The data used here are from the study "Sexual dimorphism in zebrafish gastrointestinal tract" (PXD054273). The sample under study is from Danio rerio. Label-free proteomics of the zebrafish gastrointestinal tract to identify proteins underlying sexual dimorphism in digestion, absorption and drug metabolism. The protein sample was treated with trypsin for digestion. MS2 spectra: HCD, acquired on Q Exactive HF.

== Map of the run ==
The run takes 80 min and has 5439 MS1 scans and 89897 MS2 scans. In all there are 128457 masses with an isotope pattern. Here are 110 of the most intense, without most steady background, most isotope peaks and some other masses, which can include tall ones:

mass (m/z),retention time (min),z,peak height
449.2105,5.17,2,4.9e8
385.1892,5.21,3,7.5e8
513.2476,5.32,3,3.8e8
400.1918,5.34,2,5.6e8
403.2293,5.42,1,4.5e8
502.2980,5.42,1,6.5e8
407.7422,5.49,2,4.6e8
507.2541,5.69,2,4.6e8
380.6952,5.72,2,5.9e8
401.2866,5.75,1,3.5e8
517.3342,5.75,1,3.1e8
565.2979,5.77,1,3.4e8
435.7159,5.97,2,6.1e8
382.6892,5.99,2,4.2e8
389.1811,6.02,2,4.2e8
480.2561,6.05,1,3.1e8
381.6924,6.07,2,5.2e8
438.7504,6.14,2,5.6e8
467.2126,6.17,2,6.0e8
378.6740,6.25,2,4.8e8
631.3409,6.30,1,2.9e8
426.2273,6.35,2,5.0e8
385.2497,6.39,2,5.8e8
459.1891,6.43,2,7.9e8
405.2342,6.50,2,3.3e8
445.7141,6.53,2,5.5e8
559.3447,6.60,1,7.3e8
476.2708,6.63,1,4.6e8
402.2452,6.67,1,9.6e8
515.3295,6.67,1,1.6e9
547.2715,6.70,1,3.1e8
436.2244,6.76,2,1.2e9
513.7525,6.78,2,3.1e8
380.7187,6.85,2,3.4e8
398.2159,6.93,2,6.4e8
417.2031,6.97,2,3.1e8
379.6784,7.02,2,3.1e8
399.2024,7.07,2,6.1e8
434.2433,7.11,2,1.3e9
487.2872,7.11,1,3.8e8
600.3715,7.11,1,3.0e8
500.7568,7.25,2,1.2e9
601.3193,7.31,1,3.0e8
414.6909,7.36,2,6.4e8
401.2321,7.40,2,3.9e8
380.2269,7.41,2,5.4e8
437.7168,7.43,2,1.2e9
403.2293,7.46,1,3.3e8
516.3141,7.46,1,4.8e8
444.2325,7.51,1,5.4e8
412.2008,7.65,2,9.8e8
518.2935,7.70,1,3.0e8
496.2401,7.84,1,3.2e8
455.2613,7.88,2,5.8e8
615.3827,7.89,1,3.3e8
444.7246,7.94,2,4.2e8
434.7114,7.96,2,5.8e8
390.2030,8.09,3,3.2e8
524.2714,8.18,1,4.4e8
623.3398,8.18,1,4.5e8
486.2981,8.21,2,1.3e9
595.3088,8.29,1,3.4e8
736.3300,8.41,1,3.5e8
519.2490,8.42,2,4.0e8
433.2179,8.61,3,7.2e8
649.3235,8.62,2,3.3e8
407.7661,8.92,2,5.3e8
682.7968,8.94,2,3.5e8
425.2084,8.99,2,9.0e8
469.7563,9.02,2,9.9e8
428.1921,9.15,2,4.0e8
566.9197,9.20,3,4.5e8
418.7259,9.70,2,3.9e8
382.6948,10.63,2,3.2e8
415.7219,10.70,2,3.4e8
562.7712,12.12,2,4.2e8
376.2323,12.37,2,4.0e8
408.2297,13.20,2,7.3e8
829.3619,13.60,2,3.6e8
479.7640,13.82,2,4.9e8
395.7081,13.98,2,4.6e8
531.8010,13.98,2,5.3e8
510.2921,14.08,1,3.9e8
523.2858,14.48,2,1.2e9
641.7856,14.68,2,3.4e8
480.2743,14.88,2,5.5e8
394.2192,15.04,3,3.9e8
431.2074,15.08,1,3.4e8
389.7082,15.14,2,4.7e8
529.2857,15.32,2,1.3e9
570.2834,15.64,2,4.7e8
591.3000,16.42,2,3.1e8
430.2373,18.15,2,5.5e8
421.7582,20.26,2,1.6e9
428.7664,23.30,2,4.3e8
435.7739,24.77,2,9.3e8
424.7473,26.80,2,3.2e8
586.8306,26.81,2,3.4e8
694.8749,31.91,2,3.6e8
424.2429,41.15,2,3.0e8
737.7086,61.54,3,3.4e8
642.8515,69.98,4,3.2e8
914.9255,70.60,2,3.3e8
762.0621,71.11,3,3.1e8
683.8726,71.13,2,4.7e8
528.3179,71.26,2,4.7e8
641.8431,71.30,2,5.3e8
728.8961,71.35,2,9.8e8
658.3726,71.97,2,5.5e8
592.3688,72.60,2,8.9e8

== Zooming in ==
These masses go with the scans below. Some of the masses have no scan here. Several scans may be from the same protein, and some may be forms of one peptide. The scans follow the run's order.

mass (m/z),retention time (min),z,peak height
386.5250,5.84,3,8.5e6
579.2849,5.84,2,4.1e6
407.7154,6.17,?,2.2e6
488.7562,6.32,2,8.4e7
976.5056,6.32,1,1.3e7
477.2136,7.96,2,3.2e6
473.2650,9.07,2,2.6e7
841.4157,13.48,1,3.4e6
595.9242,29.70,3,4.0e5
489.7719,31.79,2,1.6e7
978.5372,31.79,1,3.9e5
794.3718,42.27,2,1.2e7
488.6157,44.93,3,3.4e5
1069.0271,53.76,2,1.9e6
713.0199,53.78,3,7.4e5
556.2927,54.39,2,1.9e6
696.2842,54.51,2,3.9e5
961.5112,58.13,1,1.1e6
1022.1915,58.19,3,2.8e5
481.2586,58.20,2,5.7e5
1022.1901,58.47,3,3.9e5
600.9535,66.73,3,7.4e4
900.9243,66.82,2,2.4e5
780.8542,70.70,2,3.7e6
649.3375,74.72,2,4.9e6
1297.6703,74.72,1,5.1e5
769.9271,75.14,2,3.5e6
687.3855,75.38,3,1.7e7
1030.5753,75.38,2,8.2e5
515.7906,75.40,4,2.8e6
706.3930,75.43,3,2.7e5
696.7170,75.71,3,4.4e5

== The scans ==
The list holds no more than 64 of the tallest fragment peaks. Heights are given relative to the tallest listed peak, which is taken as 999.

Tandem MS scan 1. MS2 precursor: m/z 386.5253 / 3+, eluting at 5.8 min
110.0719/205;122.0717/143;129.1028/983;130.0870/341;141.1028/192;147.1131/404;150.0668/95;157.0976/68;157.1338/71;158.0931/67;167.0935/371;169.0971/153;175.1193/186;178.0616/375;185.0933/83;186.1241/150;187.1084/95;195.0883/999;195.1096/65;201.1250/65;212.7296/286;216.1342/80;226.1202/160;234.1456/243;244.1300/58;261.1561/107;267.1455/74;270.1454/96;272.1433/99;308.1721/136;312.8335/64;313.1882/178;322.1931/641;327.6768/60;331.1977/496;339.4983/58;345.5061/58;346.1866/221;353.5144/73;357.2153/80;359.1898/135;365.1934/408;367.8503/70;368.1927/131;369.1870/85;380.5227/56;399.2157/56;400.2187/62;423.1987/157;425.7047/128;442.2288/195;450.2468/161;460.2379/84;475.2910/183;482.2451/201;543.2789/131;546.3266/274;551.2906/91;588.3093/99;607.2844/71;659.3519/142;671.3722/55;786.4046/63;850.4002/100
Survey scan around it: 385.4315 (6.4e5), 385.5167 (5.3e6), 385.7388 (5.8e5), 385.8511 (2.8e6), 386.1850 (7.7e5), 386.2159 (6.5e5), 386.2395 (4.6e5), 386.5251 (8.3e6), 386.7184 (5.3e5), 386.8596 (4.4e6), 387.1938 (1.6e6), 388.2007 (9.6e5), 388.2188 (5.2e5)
Peptide: GHLDKM[Oxidation]EPSK
Chance of being right: 0.99
Other possibilities: none
Explained peaks: 110.07 H immonium, 129.10 y1-18, 130.09 y1-17, 147.11 y1, 157.10 y3-18^2, 167.09 a2, 185.09 internal PS, 195.09 b2, 216.13 y2-18, 234.15 y2, 244.13 internal DK, 267.15 b5-18^2, 308.17 b3, 313.19 y3-18, 331.20 y3, 357.22 internal LDK, 359.19 y6-18^2, 365.19 prec-64^3, 368.19 y6^2, 380.52 prec-18^3, 423.20 b4, 425.70 y7^2, 442.23 y4-18, 450.25 y8-64^2, 460.24 y4, 482.25 y8^2, 543.28 y5-64, 551.29 b5, 607.28 y5, 671.37 y6-64, 786.40 y7-64, 850.40 y7

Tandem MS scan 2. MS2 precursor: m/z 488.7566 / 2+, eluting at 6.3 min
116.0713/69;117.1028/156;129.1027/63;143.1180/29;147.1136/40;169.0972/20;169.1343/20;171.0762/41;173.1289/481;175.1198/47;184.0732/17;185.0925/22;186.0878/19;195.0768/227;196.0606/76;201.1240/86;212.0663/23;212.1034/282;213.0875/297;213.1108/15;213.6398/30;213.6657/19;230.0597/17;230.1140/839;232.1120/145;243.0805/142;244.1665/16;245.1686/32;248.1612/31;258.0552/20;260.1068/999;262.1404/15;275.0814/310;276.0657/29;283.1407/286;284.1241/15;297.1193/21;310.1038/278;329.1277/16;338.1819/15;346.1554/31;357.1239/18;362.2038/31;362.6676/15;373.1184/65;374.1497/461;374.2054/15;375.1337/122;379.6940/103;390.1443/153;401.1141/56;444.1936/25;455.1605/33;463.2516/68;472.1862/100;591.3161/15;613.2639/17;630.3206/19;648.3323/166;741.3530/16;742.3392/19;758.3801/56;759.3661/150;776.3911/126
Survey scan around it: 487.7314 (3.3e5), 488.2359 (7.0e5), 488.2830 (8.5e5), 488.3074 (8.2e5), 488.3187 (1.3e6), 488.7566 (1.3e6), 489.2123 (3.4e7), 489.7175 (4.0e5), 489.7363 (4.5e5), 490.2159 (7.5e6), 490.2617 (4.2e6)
Peptide: SIQGQTNTK
Chance of being right: 0.99
Other possibilities: none
Explained peaks: 129.10 y1-18, 147.11 y1, 173.13 a2, 201.12 b2, 248.16 y2, 362.20 y3, 379.69 y7-18^2, 463.25 y4, 591.32 y5, 630.32 y6-18, 648.33 y6, 758.38 y7-18, 759.37 y7-17, 776.39 y7

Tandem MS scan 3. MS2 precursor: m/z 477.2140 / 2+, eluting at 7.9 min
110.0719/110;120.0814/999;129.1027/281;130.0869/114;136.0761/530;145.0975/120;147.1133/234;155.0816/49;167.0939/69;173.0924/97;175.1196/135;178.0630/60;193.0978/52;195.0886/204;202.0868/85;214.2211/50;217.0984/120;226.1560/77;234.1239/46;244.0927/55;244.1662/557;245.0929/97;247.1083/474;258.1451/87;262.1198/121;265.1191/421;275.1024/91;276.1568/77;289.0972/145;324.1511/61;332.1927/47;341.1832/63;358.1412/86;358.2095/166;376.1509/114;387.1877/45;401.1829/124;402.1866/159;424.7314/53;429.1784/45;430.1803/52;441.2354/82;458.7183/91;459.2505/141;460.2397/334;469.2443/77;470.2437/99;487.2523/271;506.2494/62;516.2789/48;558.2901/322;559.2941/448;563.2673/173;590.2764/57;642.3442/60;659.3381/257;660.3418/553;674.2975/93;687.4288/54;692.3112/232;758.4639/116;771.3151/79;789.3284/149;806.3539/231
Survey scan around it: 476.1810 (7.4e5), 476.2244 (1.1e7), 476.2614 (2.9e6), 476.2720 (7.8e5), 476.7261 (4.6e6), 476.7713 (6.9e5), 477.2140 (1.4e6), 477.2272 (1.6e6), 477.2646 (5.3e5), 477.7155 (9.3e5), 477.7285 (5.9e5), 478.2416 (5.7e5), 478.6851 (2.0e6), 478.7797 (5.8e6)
Peptide: FNEGTEEK
Chance of being right: 0.99
Other possibilities: none
Explained peaks: 120.08 F immonium, 129.10 y1-18, 130.09 y1-17, 147.11 y1, 234.12 a2, 245.09 b2-17, 258.15 y2-18, 262.12 b2, 276.16 y2, 387.19 y3-18, 506.25 y4, 563.27 y5, 674.30 y6-18, 692.31 y6, 789.33 y7-17, 806.35 y7

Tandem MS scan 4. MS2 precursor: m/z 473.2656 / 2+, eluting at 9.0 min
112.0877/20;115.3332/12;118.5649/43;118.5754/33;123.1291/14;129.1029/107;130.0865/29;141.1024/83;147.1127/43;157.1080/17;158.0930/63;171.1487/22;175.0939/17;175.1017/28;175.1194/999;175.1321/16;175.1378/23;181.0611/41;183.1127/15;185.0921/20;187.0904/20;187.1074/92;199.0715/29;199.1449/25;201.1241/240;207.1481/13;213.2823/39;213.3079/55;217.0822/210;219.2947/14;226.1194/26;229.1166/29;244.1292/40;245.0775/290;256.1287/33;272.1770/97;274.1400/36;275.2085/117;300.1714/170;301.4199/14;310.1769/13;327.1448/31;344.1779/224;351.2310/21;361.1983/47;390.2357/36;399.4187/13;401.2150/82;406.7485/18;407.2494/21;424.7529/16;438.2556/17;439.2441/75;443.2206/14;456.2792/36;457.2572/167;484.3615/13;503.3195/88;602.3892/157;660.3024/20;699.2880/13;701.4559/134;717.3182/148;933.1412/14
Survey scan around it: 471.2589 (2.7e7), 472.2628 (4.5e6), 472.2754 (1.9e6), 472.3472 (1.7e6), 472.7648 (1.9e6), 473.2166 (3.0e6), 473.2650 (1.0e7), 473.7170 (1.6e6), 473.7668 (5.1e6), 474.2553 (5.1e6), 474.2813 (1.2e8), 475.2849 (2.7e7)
Peptide: DEVVLDKK
Chance of being right: 0.99
Other possibilities: none
Explained peaks: 129.10 y1-18, 130.09 y1-17, 147.11 y1, 217.08 a2, 245.08 b2, 275.21 y2, 351.23 y6^2, 390.24 y3, 406.75 y7-18^2, 456.28 internal VLDK, 503.32 y4, 602.39 y5, 701.46 y6

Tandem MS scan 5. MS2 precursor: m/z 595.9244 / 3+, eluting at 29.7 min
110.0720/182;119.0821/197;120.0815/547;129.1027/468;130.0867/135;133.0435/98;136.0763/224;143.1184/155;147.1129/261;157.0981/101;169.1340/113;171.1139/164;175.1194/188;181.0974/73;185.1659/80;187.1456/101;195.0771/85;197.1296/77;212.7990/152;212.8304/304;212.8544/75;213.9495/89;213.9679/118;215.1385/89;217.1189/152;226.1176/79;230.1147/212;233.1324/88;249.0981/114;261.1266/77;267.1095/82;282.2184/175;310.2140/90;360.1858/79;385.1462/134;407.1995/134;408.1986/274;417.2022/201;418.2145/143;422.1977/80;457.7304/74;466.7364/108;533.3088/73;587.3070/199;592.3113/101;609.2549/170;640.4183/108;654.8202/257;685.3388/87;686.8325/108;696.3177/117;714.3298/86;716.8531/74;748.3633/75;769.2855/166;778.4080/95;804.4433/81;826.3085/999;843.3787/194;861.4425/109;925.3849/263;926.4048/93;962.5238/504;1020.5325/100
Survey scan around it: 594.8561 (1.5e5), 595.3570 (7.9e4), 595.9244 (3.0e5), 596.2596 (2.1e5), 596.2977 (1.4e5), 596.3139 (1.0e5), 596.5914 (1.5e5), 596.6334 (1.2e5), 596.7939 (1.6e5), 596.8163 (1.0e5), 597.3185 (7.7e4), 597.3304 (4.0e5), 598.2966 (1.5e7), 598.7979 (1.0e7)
Peptide: EHKDFGFVGC[Carbamidomethyl]SDMEK
Chance of being right: 0.99
Other possibilities: none
Explained peaks: 110.07 H immonium, 120.08 F immonium, 129.10 y1-18, 130.09 y1-17, 133.04 C(cam) immonium, 147.11 y1, 249.10 b2-18, 267.11 b2, 385.15 y6^2, 407.20 y3, 422.20 b7-18^2, 609.25 y5, 696.32 b6-18, 714.33 b6, 769.29 y6, 826.31 y7, 843.38 b7-18, 925.38 y8

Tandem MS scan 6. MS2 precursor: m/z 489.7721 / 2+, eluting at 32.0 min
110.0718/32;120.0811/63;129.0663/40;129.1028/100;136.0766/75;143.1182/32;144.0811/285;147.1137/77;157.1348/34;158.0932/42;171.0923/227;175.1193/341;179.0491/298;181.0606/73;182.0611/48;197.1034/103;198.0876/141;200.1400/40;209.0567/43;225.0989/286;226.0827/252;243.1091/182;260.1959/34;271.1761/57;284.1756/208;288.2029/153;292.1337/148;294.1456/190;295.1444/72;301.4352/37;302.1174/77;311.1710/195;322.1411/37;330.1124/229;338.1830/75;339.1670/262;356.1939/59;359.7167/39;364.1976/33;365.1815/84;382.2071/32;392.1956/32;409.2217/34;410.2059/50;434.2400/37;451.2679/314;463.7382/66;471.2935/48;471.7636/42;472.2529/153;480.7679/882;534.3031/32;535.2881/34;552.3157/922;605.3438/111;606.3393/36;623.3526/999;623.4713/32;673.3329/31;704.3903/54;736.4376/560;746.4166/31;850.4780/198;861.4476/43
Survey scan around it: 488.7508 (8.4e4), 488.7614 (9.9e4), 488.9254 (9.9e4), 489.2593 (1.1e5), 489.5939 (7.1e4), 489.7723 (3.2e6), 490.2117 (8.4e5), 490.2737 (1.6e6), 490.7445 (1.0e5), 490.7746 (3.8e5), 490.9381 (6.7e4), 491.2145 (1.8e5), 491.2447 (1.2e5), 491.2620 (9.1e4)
Peptide: QNLATYIR
Chance of being right: 0.99
Other possibilities: none
Explained peaks: 136.08 Y immonium, 158.09 y1-17, 175.12 y1, 225.10 b2-18, 226.08 b2-17, 243.11 b2, 271.18 y2-17, 288.20 y2, 338.18 b3-18, 339.17 b3-17, 356.19 b3, 359.72 y6-18^2, 409.22 b4-18, 410.21 b4-17, 434.24 y3-17, 451.27 y3, 480.77 prec-18^2, 534.30 y4-18, 535.29 y4-17, 552.32 y4, 605.34 y5-18, 623.35 y5, 673.33 b6-18, 736.44 y6, 850.48 y7

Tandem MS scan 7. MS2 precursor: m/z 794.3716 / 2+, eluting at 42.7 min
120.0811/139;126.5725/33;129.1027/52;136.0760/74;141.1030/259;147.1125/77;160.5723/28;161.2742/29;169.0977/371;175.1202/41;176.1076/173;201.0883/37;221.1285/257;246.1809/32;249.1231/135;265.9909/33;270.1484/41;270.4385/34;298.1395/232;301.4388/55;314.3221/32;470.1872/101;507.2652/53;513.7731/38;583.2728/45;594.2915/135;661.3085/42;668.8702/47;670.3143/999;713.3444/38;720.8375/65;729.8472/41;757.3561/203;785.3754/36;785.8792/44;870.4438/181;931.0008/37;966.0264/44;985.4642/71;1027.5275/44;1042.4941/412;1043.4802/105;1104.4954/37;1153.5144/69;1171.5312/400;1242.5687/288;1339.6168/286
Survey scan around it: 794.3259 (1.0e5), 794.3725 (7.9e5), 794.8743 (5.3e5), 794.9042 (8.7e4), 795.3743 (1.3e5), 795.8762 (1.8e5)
Peptide: FTPAEGDIYSC[Carbamidomethyl]TVK
Chance of being right: 0.99
Other possibilities: none
Explained peaks: 120.08 F immonium, 129.10 y1-18, 136.08 Y immonium, 141.10 internal PA-28, 147.11 y1, 169.10 internal PA, 201.09 internal AE, 221.13 a2, 246.18 y2, 249.12 b2, 298.14 internal PAE, 470.19 internal PAEGD, 507.27 y4, 583.27 internal PAEGDI, 594.29 y5, 661.31 y12-18^2, 670.31 y12^2, 720.84 y13^2, 757.36 y6, 785.38 prec-18^2, 785.88 prec-18^2+i, 870.44 y7, 985.46 y8, 1042.49 y9, 1153.51 y10-18, 1171.53 y10, 1242.57 y11, 1339.62 y12

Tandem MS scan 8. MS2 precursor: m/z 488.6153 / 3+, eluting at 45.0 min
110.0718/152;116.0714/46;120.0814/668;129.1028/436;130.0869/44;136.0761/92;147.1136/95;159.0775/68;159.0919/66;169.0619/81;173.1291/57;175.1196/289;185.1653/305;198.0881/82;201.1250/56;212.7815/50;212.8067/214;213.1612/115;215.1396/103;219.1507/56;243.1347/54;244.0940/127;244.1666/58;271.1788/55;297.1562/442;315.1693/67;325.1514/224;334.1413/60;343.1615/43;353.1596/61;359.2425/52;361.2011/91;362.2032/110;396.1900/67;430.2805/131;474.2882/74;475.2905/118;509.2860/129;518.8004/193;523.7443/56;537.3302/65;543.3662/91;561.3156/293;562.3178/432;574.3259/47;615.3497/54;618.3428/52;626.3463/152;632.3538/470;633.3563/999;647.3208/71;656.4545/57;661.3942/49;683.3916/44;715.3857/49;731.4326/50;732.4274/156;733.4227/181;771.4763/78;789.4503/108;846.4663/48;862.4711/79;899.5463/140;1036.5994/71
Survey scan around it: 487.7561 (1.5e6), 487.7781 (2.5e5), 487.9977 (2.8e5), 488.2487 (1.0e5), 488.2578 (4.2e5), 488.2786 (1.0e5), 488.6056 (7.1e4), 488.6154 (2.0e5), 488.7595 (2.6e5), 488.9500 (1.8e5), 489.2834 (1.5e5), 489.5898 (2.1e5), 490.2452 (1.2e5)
Peptide: VISQHQDLLAAIR
Chance of being right: 0.99
Other possibilities: none
Explained peaks: 110.07 H immonium, 175.12 y1, 185.17 a2, 213.16 b2, 271.18 y2-17, 353.16 internal SQH, 359.24 y3, 396.19 b7-17^2, 430.28 y4, 518.80 y9^2, 543.37 y5, 574.33 y10-17^2, 626.35 y11^2, 656.45 y6, 732.43 prec^2, 771.48 y7, 899.55 y8, 1036.60 y9

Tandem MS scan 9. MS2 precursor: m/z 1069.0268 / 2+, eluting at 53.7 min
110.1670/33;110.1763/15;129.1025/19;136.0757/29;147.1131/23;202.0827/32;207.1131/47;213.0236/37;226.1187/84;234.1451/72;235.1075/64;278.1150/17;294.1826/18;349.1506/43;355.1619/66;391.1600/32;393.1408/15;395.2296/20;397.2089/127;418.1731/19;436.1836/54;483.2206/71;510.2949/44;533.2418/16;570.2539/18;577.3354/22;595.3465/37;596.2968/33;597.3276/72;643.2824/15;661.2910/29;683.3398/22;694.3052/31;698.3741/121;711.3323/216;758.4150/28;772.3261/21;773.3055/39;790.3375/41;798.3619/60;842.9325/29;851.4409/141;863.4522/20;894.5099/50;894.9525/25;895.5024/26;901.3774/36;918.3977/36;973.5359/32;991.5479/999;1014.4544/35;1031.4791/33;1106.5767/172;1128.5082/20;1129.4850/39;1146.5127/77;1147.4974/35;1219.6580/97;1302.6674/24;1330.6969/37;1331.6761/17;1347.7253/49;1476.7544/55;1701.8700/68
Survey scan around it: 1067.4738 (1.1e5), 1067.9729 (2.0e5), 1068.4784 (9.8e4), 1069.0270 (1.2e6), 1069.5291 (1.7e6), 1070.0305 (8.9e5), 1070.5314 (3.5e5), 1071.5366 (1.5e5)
Peptide: AYNSPQEQLDPPVTSIYSK
Chance of being right: 0.99
Other possibilities: none
Explained peaks: 129.10 y1-18, 136.08 Y immonium, 147.11 y1, 202.08 internal NS, 207.11 a2, 226.12 internal PQ, 234.15 y2, 235.11 b2, 278.12 internal YN, 294.18 internal PPV, 349.15 b3, 355.16 internal PQE, 395.23 internal PPVT, 397.21 y3, 418.17 b4-18, 436.18 b4, 483.22 internal PQEQ, 510.29 y4, 533.24 b5, 595.35 internal PPVTSI, 597.33 y5, 643.28 b6-18, 661.29 b6, 698.37 y6, 711.33 internal PQEQLD, 772.33 b7-18, 773.31 b7-17, 790.34 b7, 842.93 y15-17^2, 851.44 y15^2, 894.95 y16^2, 901.38 b8-17, 918.40 b8, 973.54 y9-18, 991.55 y9, 1014.45 b9-17, 1031.48 b9, 1106.58 y10, 1128.51 b10-18, 1129.49 b10-17, 1146.51 b10, 1219.66 y11, 1330.70 y12-17, 1347.73 y12, 1476.75 y13, 1701.87 y15

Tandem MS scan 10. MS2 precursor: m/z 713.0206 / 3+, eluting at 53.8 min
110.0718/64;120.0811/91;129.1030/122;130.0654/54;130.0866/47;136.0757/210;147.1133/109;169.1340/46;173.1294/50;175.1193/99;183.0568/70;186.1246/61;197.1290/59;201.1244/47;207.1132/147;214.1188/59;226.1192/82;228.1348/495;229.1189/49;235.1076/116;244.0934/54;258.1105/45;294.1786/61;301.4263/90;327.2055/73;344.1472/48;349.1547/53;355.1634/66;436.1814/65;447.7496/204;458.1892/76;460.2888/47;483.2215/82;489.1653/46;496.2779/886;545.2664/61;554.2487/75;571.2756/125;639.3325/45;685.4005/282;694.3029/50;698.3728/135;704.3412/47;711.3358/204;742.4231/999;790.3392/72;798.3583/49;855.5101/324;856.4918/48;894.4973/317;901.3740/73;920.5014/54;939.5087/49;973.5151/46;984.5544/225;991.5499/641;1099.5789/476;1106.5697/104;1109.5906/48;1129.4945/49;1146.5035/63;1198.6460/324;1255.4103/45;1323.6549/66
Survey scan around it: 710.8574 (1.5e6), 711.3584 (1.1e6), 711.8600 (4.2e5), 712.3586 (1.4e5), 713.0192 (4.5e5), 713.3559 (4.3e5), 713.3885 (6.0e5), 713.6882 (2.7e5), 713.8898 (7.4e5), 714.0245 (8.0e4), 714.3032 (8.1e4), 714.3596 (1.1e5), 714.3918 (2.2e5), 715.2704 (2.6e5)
The same neutral mass as scan 9, at another charge and at about the same time. Shared peaks include scan 9's b3, b4, b7, b10, y1, y6, y9 and y10.
Peptide: AYNSPQEQLDPPVTSIYSK
Chance of being right: 0.99
Other possibilities: none
Explained peaks: 129.10 y1-18, 130.09 y1-17, 136.08 Y immonium, 147.11 y1, 207.11 a2, 235.11 b2, 349.15 b3, 355.16 internal PQE, 436.18 b4, 447.75 y8^2, 483.22 internal PQEQ, 496.28 y9^2, 698.37 y6, 711.34 internal PQEQLD, 790.34 b7, 894.50 y8, 901.37 b8-17, 991.55 y9, 1106.57 y10, 1129.49 b10-17, 1146.50 b10
Probable second peptide in the scan: INVDEIGPQTLAR, charge 2, m/z 713.39; its peaks: 175.12 y1, 228.13 b2, 327.21 b3, 460.29 y4, 571.28 b5, 685.40 y6, 742.42 y7, 855.51 y8, 984.55 y9, 1099.58 y10, 1198.65 y11

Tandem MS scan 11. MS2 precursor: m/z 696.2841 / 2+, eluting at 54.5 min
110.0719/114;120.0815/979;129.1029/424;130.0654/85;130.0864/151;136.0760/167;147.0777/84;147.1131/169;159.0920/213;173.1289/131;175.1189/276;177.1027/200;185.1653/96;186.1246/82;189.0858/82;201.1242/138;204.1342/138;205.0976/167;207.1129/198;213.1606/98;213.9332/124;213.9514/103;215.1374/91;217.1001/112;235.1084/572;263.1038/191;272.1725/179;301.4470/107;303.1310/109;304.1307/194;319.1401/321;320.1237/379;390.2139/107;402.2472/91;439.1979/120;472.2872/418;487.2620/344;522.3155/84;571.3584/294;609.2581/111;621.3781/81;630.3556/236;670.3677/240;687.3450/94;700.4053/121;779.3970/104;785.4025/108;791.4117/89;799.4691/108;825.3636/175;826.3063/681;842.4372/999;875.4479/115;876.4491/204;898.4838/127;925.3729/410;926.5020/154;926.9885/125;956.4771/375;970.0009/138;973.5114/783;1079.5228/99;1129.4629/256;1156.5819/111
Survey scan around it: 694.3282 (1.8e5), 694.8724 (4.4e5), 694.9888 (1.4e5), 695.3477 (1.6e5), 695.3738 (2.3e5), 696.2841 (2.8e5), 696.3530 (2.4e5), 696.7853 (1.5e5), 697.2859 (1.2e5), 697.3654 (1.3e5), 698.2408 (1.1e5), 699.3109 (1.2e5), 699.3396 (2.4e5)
Against scan 5, this peptide measures about 394.20 Da lighter. Shared peaks include scan 5's y1, y5, y7 and y8. Shifted by that mass: that scan's b6 to 320.12 (b3 here).
Peptide: DFGFVGC[Carbamidomethyl]SDMEK
Chance of being right: 0.99
Other possibilities: none
Explained peaks: 120.08 F immonium, 129.10 y1-18, 130.09 y1-17, 147.11 y1, 235.11 a2, 263.10 b2, 320.12 b3, 609.26 y5, 826.31 y7, 925.37 y8, 1129.46 y10

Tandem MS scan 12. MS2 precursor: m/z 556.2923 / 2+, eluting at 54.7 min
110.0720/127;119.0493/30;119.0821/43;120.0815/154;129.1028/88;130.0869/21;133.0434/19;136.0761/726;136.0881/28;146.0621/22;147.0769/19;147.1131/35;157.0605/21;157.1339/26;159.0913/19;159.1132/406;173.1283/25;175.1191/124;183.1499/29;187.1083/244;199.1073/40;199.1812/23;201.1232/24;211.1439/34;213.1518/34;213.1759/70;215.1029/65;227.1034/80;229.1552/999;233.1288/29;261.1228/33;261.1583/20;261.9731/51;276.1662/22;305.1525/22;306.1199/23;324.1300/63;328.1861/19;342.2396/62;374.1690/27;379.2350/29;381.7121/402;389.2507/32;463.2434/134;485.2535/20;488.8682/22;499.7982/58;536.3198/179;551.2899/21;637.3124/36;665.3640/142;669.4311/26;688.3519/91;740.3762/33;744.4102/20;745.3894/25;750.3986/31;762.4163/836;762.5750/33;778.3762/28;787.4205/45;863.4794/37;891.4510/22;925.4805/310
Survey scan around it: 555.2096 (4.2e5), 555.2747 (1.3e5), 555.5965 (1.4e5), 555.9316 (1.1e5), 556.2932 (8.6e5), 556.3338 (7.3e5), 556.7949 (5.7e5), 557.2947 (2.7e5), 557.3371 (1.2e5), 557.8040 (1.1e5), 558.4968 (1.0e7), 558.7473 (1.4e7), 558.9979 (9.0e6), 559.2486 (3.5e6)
Peptide: SVYPEFLTR
Chance of being right: 0.99
Other possibilities: none
Explained peaks: 120.08 F immonium, 136.08 Y immonium, 159.11 a2, 175.12 y1, 187.11 b2, 199.11 internal PE-28, 227.10 internal PE, 233.13 internal YP-28, 261.12 internal YP, 261.16 internal FL, 276.17 y2, 374.17 internal PEF, 381.71 y6^2, 389.25 y3, 463.24 y7^2, 536.32 y4, 665.36 y5, 744.41 y6-18, 745.39 y6-17, 762.42 y6, 925.48 y7

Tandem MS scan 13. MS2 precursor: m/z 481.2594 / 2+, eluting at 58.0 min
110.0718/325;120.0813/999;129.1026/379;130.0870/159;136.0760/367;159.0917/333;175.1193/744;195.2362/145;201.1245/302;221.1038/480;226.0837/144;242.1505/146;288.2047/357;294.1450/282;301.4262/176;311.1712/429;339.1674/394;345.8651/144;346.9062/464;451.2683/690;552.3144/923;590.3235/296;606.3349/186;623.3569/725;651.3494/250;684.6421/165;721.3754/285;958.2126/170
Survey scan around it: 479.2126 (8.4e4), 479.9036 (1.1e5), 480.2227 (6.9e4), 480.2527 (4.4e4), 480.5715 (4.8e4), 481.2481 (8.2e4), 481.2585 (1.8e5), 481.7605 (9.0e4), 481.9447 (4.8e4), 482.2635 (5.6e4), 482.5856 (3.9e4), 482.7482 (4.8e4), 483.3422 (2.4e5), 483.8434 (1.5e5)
Compared with scan 6, the neutral mass is about 17.03 Da lighter. Recurring here: that scan's y1, y2, y3, y4 and y5. Moved by the same mass: scan 6's b2 to 226.08, b3 to 339.17.
Peptide: [Gln->pyro-Glu]-QNLATYIR
Chance of being right: 0.99
Other possibilities: none
Explained peaks: 136.08 Y immonium, 175.12 y1, 226.08 b2, 288.20 y2, 311.17 a3, 339.17 b3, 451.27 y3, 552.31 y4, 606.33 y5-17, 623.36 y5

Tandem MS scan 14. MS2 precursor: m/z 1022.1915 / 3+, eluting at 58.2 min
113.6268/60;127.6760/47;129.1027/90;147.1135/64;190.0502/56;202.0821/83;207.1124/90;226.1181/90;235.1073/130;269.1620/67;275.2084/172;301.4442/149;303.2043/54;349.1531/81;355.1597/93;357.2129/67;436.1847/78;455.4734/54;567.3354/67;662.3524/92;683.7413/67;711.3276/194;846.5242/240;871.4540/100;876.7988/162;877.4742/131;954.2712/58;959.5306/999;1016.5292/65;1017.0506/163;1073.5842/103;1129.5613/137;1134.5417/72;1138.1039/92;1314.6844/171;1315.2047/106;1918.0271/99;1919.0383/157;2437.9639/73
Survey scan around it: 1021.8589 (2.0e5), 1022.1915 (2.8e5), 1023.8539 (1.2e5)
Peptide: AYNSPQEQLDPPVTSIYSKDEVVLDKK as its M+1 isotope
Chance of being right: 0.90
Other possibilities: none
Explained peaks: 129.10 y1-18, 147.11 y1, 202.08 internal NS, 207.11 a2, 226.12 internal PQ, 235.11 b2, 275.21 y2, 349.15 b3, 355.16 internal PQE, 357.21 internal LDK, 436.18 b4, 662.35 y11^2, 711.33 internal PQEQLD, 959.53 y17^2, 1017.05 y18^2, 1073.58 y19^2, 1314.68 y23^2, 1918.03 y17, 1919.04 y17+i

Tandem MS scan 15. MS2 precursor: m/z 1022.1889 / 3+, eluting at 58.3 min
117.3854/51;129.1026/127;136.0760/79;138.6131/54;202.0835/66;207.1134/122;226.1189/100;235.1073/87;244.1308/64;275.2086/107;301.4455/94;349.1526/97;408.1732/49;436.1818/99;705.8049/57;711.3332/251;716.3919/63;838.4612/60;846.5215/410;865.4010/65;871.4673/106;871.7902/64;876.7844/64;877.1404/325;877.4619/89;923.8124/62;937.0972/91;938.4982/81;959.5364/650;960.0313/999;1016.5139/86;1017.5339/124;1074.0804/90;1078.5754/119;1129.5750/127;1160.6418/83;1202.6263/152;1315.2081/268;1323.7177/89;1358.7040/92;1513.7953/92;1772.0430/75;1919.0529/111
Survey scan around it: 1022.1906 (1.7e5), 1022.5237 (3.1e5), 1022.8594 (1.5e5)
Peptide: no confident match

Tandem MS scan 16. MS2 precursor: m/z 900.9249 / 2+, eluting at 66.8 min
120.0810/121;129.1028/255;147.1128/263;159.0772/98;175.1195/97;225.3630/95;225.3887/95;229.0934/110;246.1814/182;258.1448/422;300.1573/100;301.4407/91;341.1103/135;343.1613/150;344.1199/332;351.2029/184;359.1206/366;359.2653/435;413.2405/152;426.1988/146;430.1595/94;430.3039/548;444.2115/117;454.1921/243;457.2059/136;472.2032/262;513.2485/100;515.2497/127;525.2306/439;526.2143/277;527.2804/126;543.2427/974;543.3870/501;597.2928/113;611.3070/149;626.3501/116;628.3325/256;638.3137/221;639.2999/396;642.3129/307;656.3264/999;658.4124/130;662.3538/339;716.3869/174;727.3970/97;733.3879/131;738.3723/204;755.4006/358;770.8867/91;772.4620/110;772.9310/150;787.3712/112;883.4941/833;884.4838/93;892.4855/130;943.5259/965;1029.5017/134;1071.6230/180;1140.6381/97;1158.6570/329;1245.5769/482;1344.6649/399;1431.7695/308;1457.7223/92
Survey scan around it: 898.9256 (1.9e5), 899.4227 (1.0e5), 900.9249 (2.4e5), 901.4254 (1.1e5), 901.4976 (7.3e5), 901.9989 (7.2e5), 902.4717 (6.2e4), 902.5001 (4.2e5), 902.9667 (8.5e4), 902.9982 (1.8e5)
Peptide: NNDIVTEDISFSQYR
Chance of being right: 0.90
Other possibilities: none
Explained peaks: 120.08 F immonium, 175.12 y1, 229.09 b2, 344.12 b3, 457.21 b4, 787.37 y6, 1245.58 y10, 1457.72 y12
Probable second peptide in the scan: SAVISWSKPLAPVDGFK, charge 2, m/z 901.50; its peaks: 147.11 y1, 159.08 b2, 258.14 b3, 351.20 y3, 662.35 y6, 733.39 y7, 943.53 y9, 1071.62 y10, 1140.64 b11, 1158.66 y11, 1431.77 y13

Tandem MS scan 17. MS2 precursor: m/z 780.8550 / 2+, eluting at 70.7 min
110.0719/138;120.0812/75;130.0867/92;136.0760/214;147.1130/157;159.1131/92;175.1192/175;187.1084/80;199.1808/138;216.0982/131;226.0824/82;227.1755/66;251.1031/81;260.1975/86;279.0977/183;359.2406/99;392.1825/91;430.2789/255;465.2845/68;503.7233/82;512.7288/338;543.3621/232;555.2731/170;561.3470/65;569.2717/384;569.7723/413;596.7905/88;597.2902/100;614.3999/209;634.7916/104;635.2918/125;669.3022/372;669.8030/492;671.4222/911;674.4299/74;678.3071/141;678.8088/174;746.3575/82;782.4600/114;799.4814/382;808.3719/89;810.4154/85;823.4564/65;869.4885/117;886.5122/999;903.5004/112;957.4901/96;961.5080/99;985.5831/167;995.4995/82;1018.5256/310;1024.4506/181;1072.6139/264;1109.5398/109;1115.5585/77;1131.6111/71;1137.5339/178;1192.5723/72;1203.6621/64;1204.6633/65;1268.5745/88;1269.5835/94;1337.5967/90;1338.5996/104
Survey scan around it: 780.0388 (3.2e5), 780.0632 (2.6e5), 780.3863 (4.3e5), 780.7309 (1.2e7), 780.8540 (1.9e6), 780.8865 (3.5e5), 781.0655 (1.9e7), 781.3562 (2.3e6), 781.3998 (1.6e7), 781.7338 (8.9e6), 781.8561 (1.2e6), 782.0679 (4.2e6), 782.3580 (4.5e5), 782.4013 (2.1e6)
Peptide: ENSDGTFNMFSALK
Chance of being right: 0.90
Other possibilities: none
Explained peaks: 120.08 F immonium, 130.09 y1-17, 147.11 y1, 216.10 a2, 226.08 b2-18, 260.20 y2, 810.42 y7, 957.49 y8, 1115.56 y10
Probable second peptide in the scan: YDLAAHHSELMSVSQGAIAALR, charge 3, m/z 780.73; its peaks: 175.12 y1, 279.10 b2, 359.24 y3, 392.18 b3, 430.28 y4, 543.36 y5, 614.40 y6, 671.42 y7, 799.48 y8, 808.37 b7, 886.51 y9, 985.58 y10, 1024.45 b9, 1072.61 y11, 1137.53 b10, 1203.66 y12, 1268.57 b11

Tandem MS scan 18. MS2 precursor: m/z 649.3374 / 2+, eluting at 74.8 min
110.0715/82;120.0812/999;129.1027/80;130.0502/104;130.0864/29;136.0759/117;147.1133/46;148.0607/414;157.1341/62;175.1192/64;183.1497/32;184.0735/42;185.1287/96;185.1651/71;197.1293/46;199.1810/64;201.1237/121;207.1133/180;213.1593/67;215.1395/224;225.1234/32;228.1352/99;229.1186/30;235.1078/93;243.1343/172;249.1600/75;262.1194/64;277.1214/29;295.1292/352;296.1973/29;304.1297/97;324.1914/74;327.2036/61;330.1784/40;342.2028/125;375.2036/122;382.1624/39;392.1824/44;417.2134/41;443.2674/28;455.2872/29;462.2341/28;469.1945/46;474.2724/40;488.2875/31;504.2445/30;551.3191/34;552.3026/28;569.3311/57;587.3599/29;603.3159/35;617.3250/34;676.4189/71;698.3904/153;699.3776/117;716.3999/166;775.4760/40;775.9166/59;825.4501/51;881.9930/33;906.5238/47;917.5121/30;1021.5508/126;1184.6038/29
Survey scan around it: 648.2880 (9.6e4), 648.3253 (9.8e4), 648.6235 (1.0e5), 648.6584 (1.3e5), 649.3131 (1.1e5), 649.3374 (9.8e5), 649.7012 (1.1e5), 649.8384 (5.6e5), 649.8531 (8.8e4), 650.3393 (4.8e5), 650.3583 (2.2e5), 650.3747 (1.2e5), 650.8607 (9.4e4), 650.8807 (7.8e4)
Peptide: EIVLNFLSSFE
Chance of being right: 0.99
Other possibilities: none
Explained peaks: 120.08 F immonium, 130.05 y1-18, 148.06 y1, 185.17 internal IV-28, 201.12 internal LS, 207.11 internal SF-28, 213.16 internal IV, 215.14 a2, 225.12 b2-18, 228.14 internal LN, 235.11 internal SF, 243.13 b2, 262.12 internal NF, 277.12 y2-18, 295.13 y2, 324.19 b3-18, 327.20 internal VLN, 342.20 b3, 375.20 internal LNF, 382.16 y3, 455.29 b4, 462.23 internal NFLS, 469.19 y4, 474.27 internal VLNF, 488.29 internal LNFL, 551.32 b5-18, 552.30 b5-17, 569.33 b5, 698.39 b6-18, 699.38 b6-17, 716.40 b6

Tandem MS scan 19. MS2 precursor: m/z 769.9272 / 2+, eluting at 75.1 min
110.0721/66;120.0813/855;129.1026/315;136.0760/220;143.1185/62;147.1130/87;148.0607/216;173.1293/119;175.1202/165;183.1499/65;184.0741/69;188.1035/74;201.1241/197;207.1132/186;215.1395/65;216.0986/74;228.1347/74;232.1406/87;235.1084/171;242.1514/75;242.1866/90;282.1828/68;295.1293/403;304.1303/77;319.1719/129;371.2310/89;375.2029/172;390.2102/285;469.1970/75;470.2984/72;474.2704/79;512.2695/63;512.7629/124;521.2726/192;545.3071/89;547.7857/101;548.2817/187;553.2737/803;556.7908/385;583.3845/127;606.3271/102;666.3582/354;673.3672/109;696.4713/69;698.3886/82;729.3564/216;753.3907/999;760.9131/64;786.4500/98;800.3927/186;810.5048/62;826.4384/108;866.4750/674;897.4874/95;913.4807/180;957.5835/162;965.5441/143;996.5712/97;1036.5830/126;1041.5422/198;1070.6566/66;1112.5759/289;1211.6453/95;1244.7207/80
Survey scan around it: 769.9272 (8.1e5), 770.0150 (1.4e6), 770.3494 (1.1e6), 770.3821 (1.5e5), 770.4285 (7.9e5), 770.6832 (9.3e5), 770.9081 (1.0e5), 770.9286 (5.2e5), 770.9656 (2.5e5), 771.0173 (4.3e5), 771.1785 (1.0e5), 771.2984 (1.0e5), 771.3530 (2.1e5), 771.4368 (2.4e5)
Against scan 18, this peptide measures about 241.18 Da heavier. Shared peaks include that scan's y1, y2 and y4. Shifted by that mass: that scan's b3 to 583.38 (b5 here), b4 to 696.47 (b6 here), b5 to 810.50 (b7 here), b6 to 957.58 (b8 here).
Peptide: LKEIVLNFLSSFE
Chance of being right: 0.98
Other possibilities: none
Explained peaks: 120.08 F immonium, 148.06 y1, 242.19 b2, 295.13 y2, 371.23 b3, 375.20 internal LNF, 469.20 y4, 470.30 internal KEIV, 474.27 internal VLNF, 583.38 b5, 696.47 b6, 729.36 y6, 760.91 prec-18^2, 810.50 b7, 957.58 b8, 1070.66 b9, 1244.72 b11

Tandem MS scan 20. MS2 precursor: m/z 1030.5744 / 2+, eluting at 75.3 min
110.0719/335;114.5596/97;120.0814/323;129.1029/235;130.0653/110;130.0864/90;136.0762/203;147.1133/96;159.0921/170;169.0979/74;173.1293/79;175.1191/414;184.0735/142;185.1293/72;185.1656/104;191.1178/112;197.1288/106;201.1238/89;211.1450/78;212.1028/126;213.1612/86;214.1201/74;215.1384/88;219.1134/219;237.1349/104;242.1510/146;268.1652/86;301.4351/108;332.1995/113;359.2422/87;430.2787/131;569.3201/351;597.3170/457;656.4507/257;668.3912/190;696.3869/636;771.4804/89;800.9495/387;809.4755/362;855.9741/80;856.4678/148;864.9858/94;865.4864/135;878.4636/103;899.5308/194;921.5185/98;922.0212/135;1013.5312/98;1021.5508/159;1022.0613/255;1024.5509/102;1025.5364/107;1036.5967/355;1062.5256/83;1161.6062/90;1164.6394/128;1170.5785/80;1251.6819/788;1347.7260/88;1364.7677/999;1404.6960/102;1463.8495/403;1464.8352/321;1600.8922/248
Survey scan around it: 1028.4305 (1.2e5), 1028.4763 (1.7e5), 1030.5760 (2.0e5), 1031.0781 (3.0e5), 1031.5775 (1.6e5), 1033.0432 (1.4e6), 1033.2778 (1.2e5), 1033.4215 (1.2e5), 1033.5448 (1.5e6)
Compared with scan 8, this peptide measures about 596.31 Da heavier. Shared peaks include that scan's y1, y3, y4, y6, y7, y8 and y9. Shifted by that mass: scan 8's b2 to 809.48 (b7 here).
Peptide: AFLQHVISQHQDLLAAIR
Chance of being right: 0.99
Other possibilities: none
Explained peaks: 110.07 H immonium, 120.08 F immonium, 173.13 internal IS-28, 175.12 y1, 185.13 internal LA, 185.17 internal VI-28, 191.12 a2, 201.12 internal IS, 213.16 internal VI, 219.11 b2, 237.13 internal HV, 242.15 internal LQ, 332.20 b3, 359.24 y3, 430.28 y4, 569.32 a5, 597.32 b5, 656.45 y6, 668.39 a6, 696.39 b6, 771.48 y7, 800.95 y14^2, 809.48 b7, 855.97 y15-18^2, 856.47 y15-17^2, 864.99 y15^2, 865.49 y15^2+i, 878.46 b16-17^2, 899.53 y8, 921.52 y16^2, 922.02 y16^2+i, 1021.55 prec-18^2, 1022.06 prec-17^2, 1024.55 b9, 1036.60 y9, 1161.61 b10, 1164.64 y10, 1251.68 y11, 1347.73 y12-17, 1364.77 y12, 1404.70 b12, 1463.85 y13, 1600.89 y14

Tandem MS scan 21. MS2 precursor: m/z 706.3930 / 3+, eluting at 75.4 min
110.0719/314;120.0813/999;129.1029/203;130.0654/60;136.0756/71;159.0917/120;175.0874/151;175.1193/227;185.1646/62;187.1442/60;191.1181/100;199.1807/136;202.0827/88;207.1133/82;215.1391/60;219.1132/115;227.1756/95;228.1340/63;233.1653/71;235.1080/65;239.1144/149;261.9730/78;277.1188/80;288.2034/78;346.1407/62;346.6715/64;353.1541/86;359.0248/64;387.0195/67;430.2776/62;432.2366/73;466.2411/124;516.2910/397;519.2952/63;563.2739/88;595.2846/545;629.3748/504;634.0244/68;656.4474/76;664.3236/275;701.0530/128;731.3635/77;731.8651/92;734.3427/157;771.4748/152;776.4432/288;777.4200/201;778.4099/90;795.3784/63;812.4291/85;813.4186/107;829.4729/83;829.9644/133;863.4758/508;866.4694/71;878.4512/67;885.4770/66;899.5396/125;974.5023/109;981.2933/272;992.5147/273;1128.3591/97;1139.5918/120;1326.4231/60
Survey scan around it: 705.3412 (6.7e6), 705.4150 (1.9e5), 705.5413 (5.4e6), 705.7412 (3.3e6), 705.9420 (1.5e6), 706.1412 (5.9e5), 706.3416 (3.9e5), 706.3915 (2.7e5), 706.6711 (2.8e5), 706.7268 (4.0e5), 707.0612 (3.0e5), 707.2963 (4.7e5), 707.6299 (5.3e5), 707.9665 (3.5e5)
Peptide: AFLQH[Carbamidomethyl]VISQHQDLLAAIR
Chance of being right: 0.20
Other possibilities: AFLQHVISQH[Carbamidomethyl]QDLLAAIR (confidence 0.20)
Explained peaks under the best match: 110.07 H immonium, 120.08 F immonium, 175.12 y1, 191.12 a2, 219.11 b2, 288.20 y2, 430.28 y4, 466.24 internal ISQH, 656.45 y6, 731.36 b12^2, 731.87 b12^2+i, 771.47 y7, 899.54 y8

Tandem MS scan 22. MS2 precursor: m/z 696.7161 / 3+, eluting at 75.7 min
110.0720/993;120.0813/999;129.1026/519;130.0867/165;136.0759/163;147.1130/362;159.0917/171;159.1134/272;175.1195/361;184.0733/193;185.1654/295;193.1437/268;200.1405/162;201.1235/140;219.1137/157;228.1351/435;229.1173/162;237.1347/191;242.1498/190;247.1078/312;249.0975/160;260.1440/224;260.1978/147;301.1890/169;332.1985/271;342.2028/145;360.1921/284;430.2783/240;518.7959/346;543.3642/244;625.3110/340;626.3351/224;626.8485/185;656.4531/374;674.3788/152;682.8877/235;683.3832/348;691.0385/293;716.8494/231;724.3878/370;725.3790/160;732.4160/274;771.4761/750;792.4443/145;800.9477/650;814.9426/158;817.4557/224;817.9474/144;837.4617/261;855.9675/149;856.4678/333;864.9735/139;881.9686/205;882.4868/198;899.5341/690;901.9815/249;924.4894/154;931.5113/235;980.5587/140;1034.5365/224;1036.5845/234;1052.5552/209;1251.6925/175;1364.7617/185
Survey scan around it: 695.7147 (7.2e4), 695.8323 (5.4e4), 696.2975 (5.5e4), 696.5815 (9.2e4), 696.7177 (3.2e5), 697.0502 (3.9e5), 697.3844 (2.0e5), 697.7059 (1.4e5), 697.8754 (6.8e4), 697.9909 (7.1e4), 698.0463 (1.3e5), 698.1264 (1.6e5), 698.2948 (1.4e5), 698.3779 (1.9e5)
Relative to scan 20, this peptide measures about 27.99 Da heavier. Recurring here: scan 20's y6, y7, y8, y9, y11, y12, y14^2 and y15^2. Shifted by that mass: scan 20's b2 to 247.11, b3 to 360.19, b5 to 625.31, b6 to 724.39, b7 to 837.46.
Peptide: [Formyl]-AFLQHVISQHQDLLAAIR
Chance of being right: 0.80
Other possibilities: none
Explained peaks: 110.07 H immonium, 120.08 F immonium, 175.12 y1, 201.12 internal IS, 219.11 a2, 229.12 internal DL, 237.13 internal HV, 242.15 internal LQ, 247.11 b2, 332.20 a3, 342.20 internal DLL, 360.19 b3, 430.28 y4, 518.80 y9^2, 543.36 y5, 625.31 b5, 626.34 y11^2, 656.45 y6, 674.38 y12-17^2, 682.89 y12^2, 683.38 y12^2+i, 691.04 prec-17^3, 716.85 b12^2, 724.39 b6, 732.42 y13^2, 771.48 y7, 792.44 y14-17^2, 800.95 y14^2, 837.46 b7, 855.97 y15-18^2, 856.47 y15-17^2, 864.97 y15^2, 882.49 y8-17, 899.53 y8, 924.49 b8, 1034.54 b9-18, 1036.58 y9, 1052.56 b9, 1251.69 y11, 1364.76 y12

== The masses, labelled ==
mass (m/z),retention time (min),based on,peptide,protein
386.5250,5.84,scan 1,GHLDKM[Oxidation]EPSK,atp5fa1
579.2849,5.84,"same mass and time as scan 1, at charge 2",GHLDKM[Oxidation]EPSK,atp5fa1
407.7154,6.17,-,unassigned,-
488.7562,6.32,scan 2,SIQGQTNTK,mhc2daa
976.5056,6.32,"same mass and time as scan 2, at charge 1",SIQGQTNTK,mhc2daa
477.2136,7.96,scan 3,FNEGTEEK,atp5fa1
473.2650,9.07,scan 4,DEVVLDKK,mhc2daa
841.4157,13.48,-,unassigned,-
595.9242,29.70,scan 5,EHKDFGFVGC[Carbamidomethyl]SDMEK,mhc2daa
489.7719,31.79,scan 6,QNLATYIR,a variant or close relative of mhc2daa
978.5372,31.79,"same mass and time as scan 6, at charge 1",QNLATYIR,a variant or close relative of mhc2daa
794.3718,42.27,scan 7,FTPAEGDIYSC[Carbamidomethyl]TVK,mhc2daa
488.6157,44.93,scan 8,VISQHQDLLAAIR,atp5fa1
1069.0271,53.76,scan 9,AYNSPQEQLDPPVTSIYSK,mhc2daa
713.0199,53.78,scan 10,AYNSPQEQLDPPVTSIYSK,mhc2daa
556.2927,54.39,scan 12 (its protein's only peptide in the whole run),SVYPEFLTR,aldh8a1 (rests on one peptide)
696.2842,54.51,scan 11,DFGFVGC[Carbamidomethyl]SDMEK,mhc2daa
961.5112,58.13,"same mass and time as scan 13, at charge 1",[Gln->pyro-Glu]-QNLATYIR,a variant or close relative of mhc2daa
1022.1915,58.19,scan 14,AYNSPQEQLDPPVTSIYSKDEVVLDKK as its M+1 isotope,mhc2daa
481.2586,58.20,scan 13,[Gln->pyro-Glu]-QNLATYIR,a variant or close relative of mhc2daa
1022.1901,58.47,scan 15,unassigned,-
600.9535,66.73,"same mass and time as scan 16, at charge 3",NNDIVTEDISFSQYR,a variant or close relative of mhc2daa
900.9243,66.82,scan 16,NNDIVTEDISFSQYR,a variant or close relative of mhc2daa
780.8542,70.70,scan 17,ENSDGTFNMFSALK,mhc2daa
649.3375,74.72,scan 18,EIVLNFLSSFE,atp5fa1
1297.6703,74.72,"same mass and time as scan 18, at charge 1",EIVLNFLSSFE,atp5fa1
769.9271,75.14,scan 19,LKEIVLNFLSSFE,atp5fa1
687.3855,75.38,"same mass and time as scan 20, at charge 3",AFLQHVISQHQDLLAAIR,atp5fa1
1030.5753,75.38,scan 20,AFLQHVISQHQDLLAAIR,atp5fa1
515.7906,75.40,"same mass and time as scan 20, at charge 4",AFLQHVISQHQDLLAAIR,atp5fa1
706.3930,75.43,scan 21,AFLQH[Carbamidomethyl]VISQHQDLLAAIR (only a guess),"atp5fa1, if the peptide is right"
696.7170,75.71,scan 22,[Formyl]-AFLQHVISQHQDLLAAIR (uncertain),"atp5fa1, if the peptide is right"

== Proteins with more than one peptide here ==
- Scans 1, 3, 8, 18, 19 and 20: 6 peptides of ATP synthase subunit alpha (atp5fa1, Q08BA1). These scans cover residues 231-238, 493-502, 509-526 and 539-551 of its 551 residues. Scans 21 and 22 may belong here too.
- Scans 2, 4, 5, 6, 7, 9, 10, 11, 13, 14, 16 and 17: 10 peptides of Major histocompatibility complex class II DAA precursor (mhc2daa, Q1MTC7) or of its close relatives.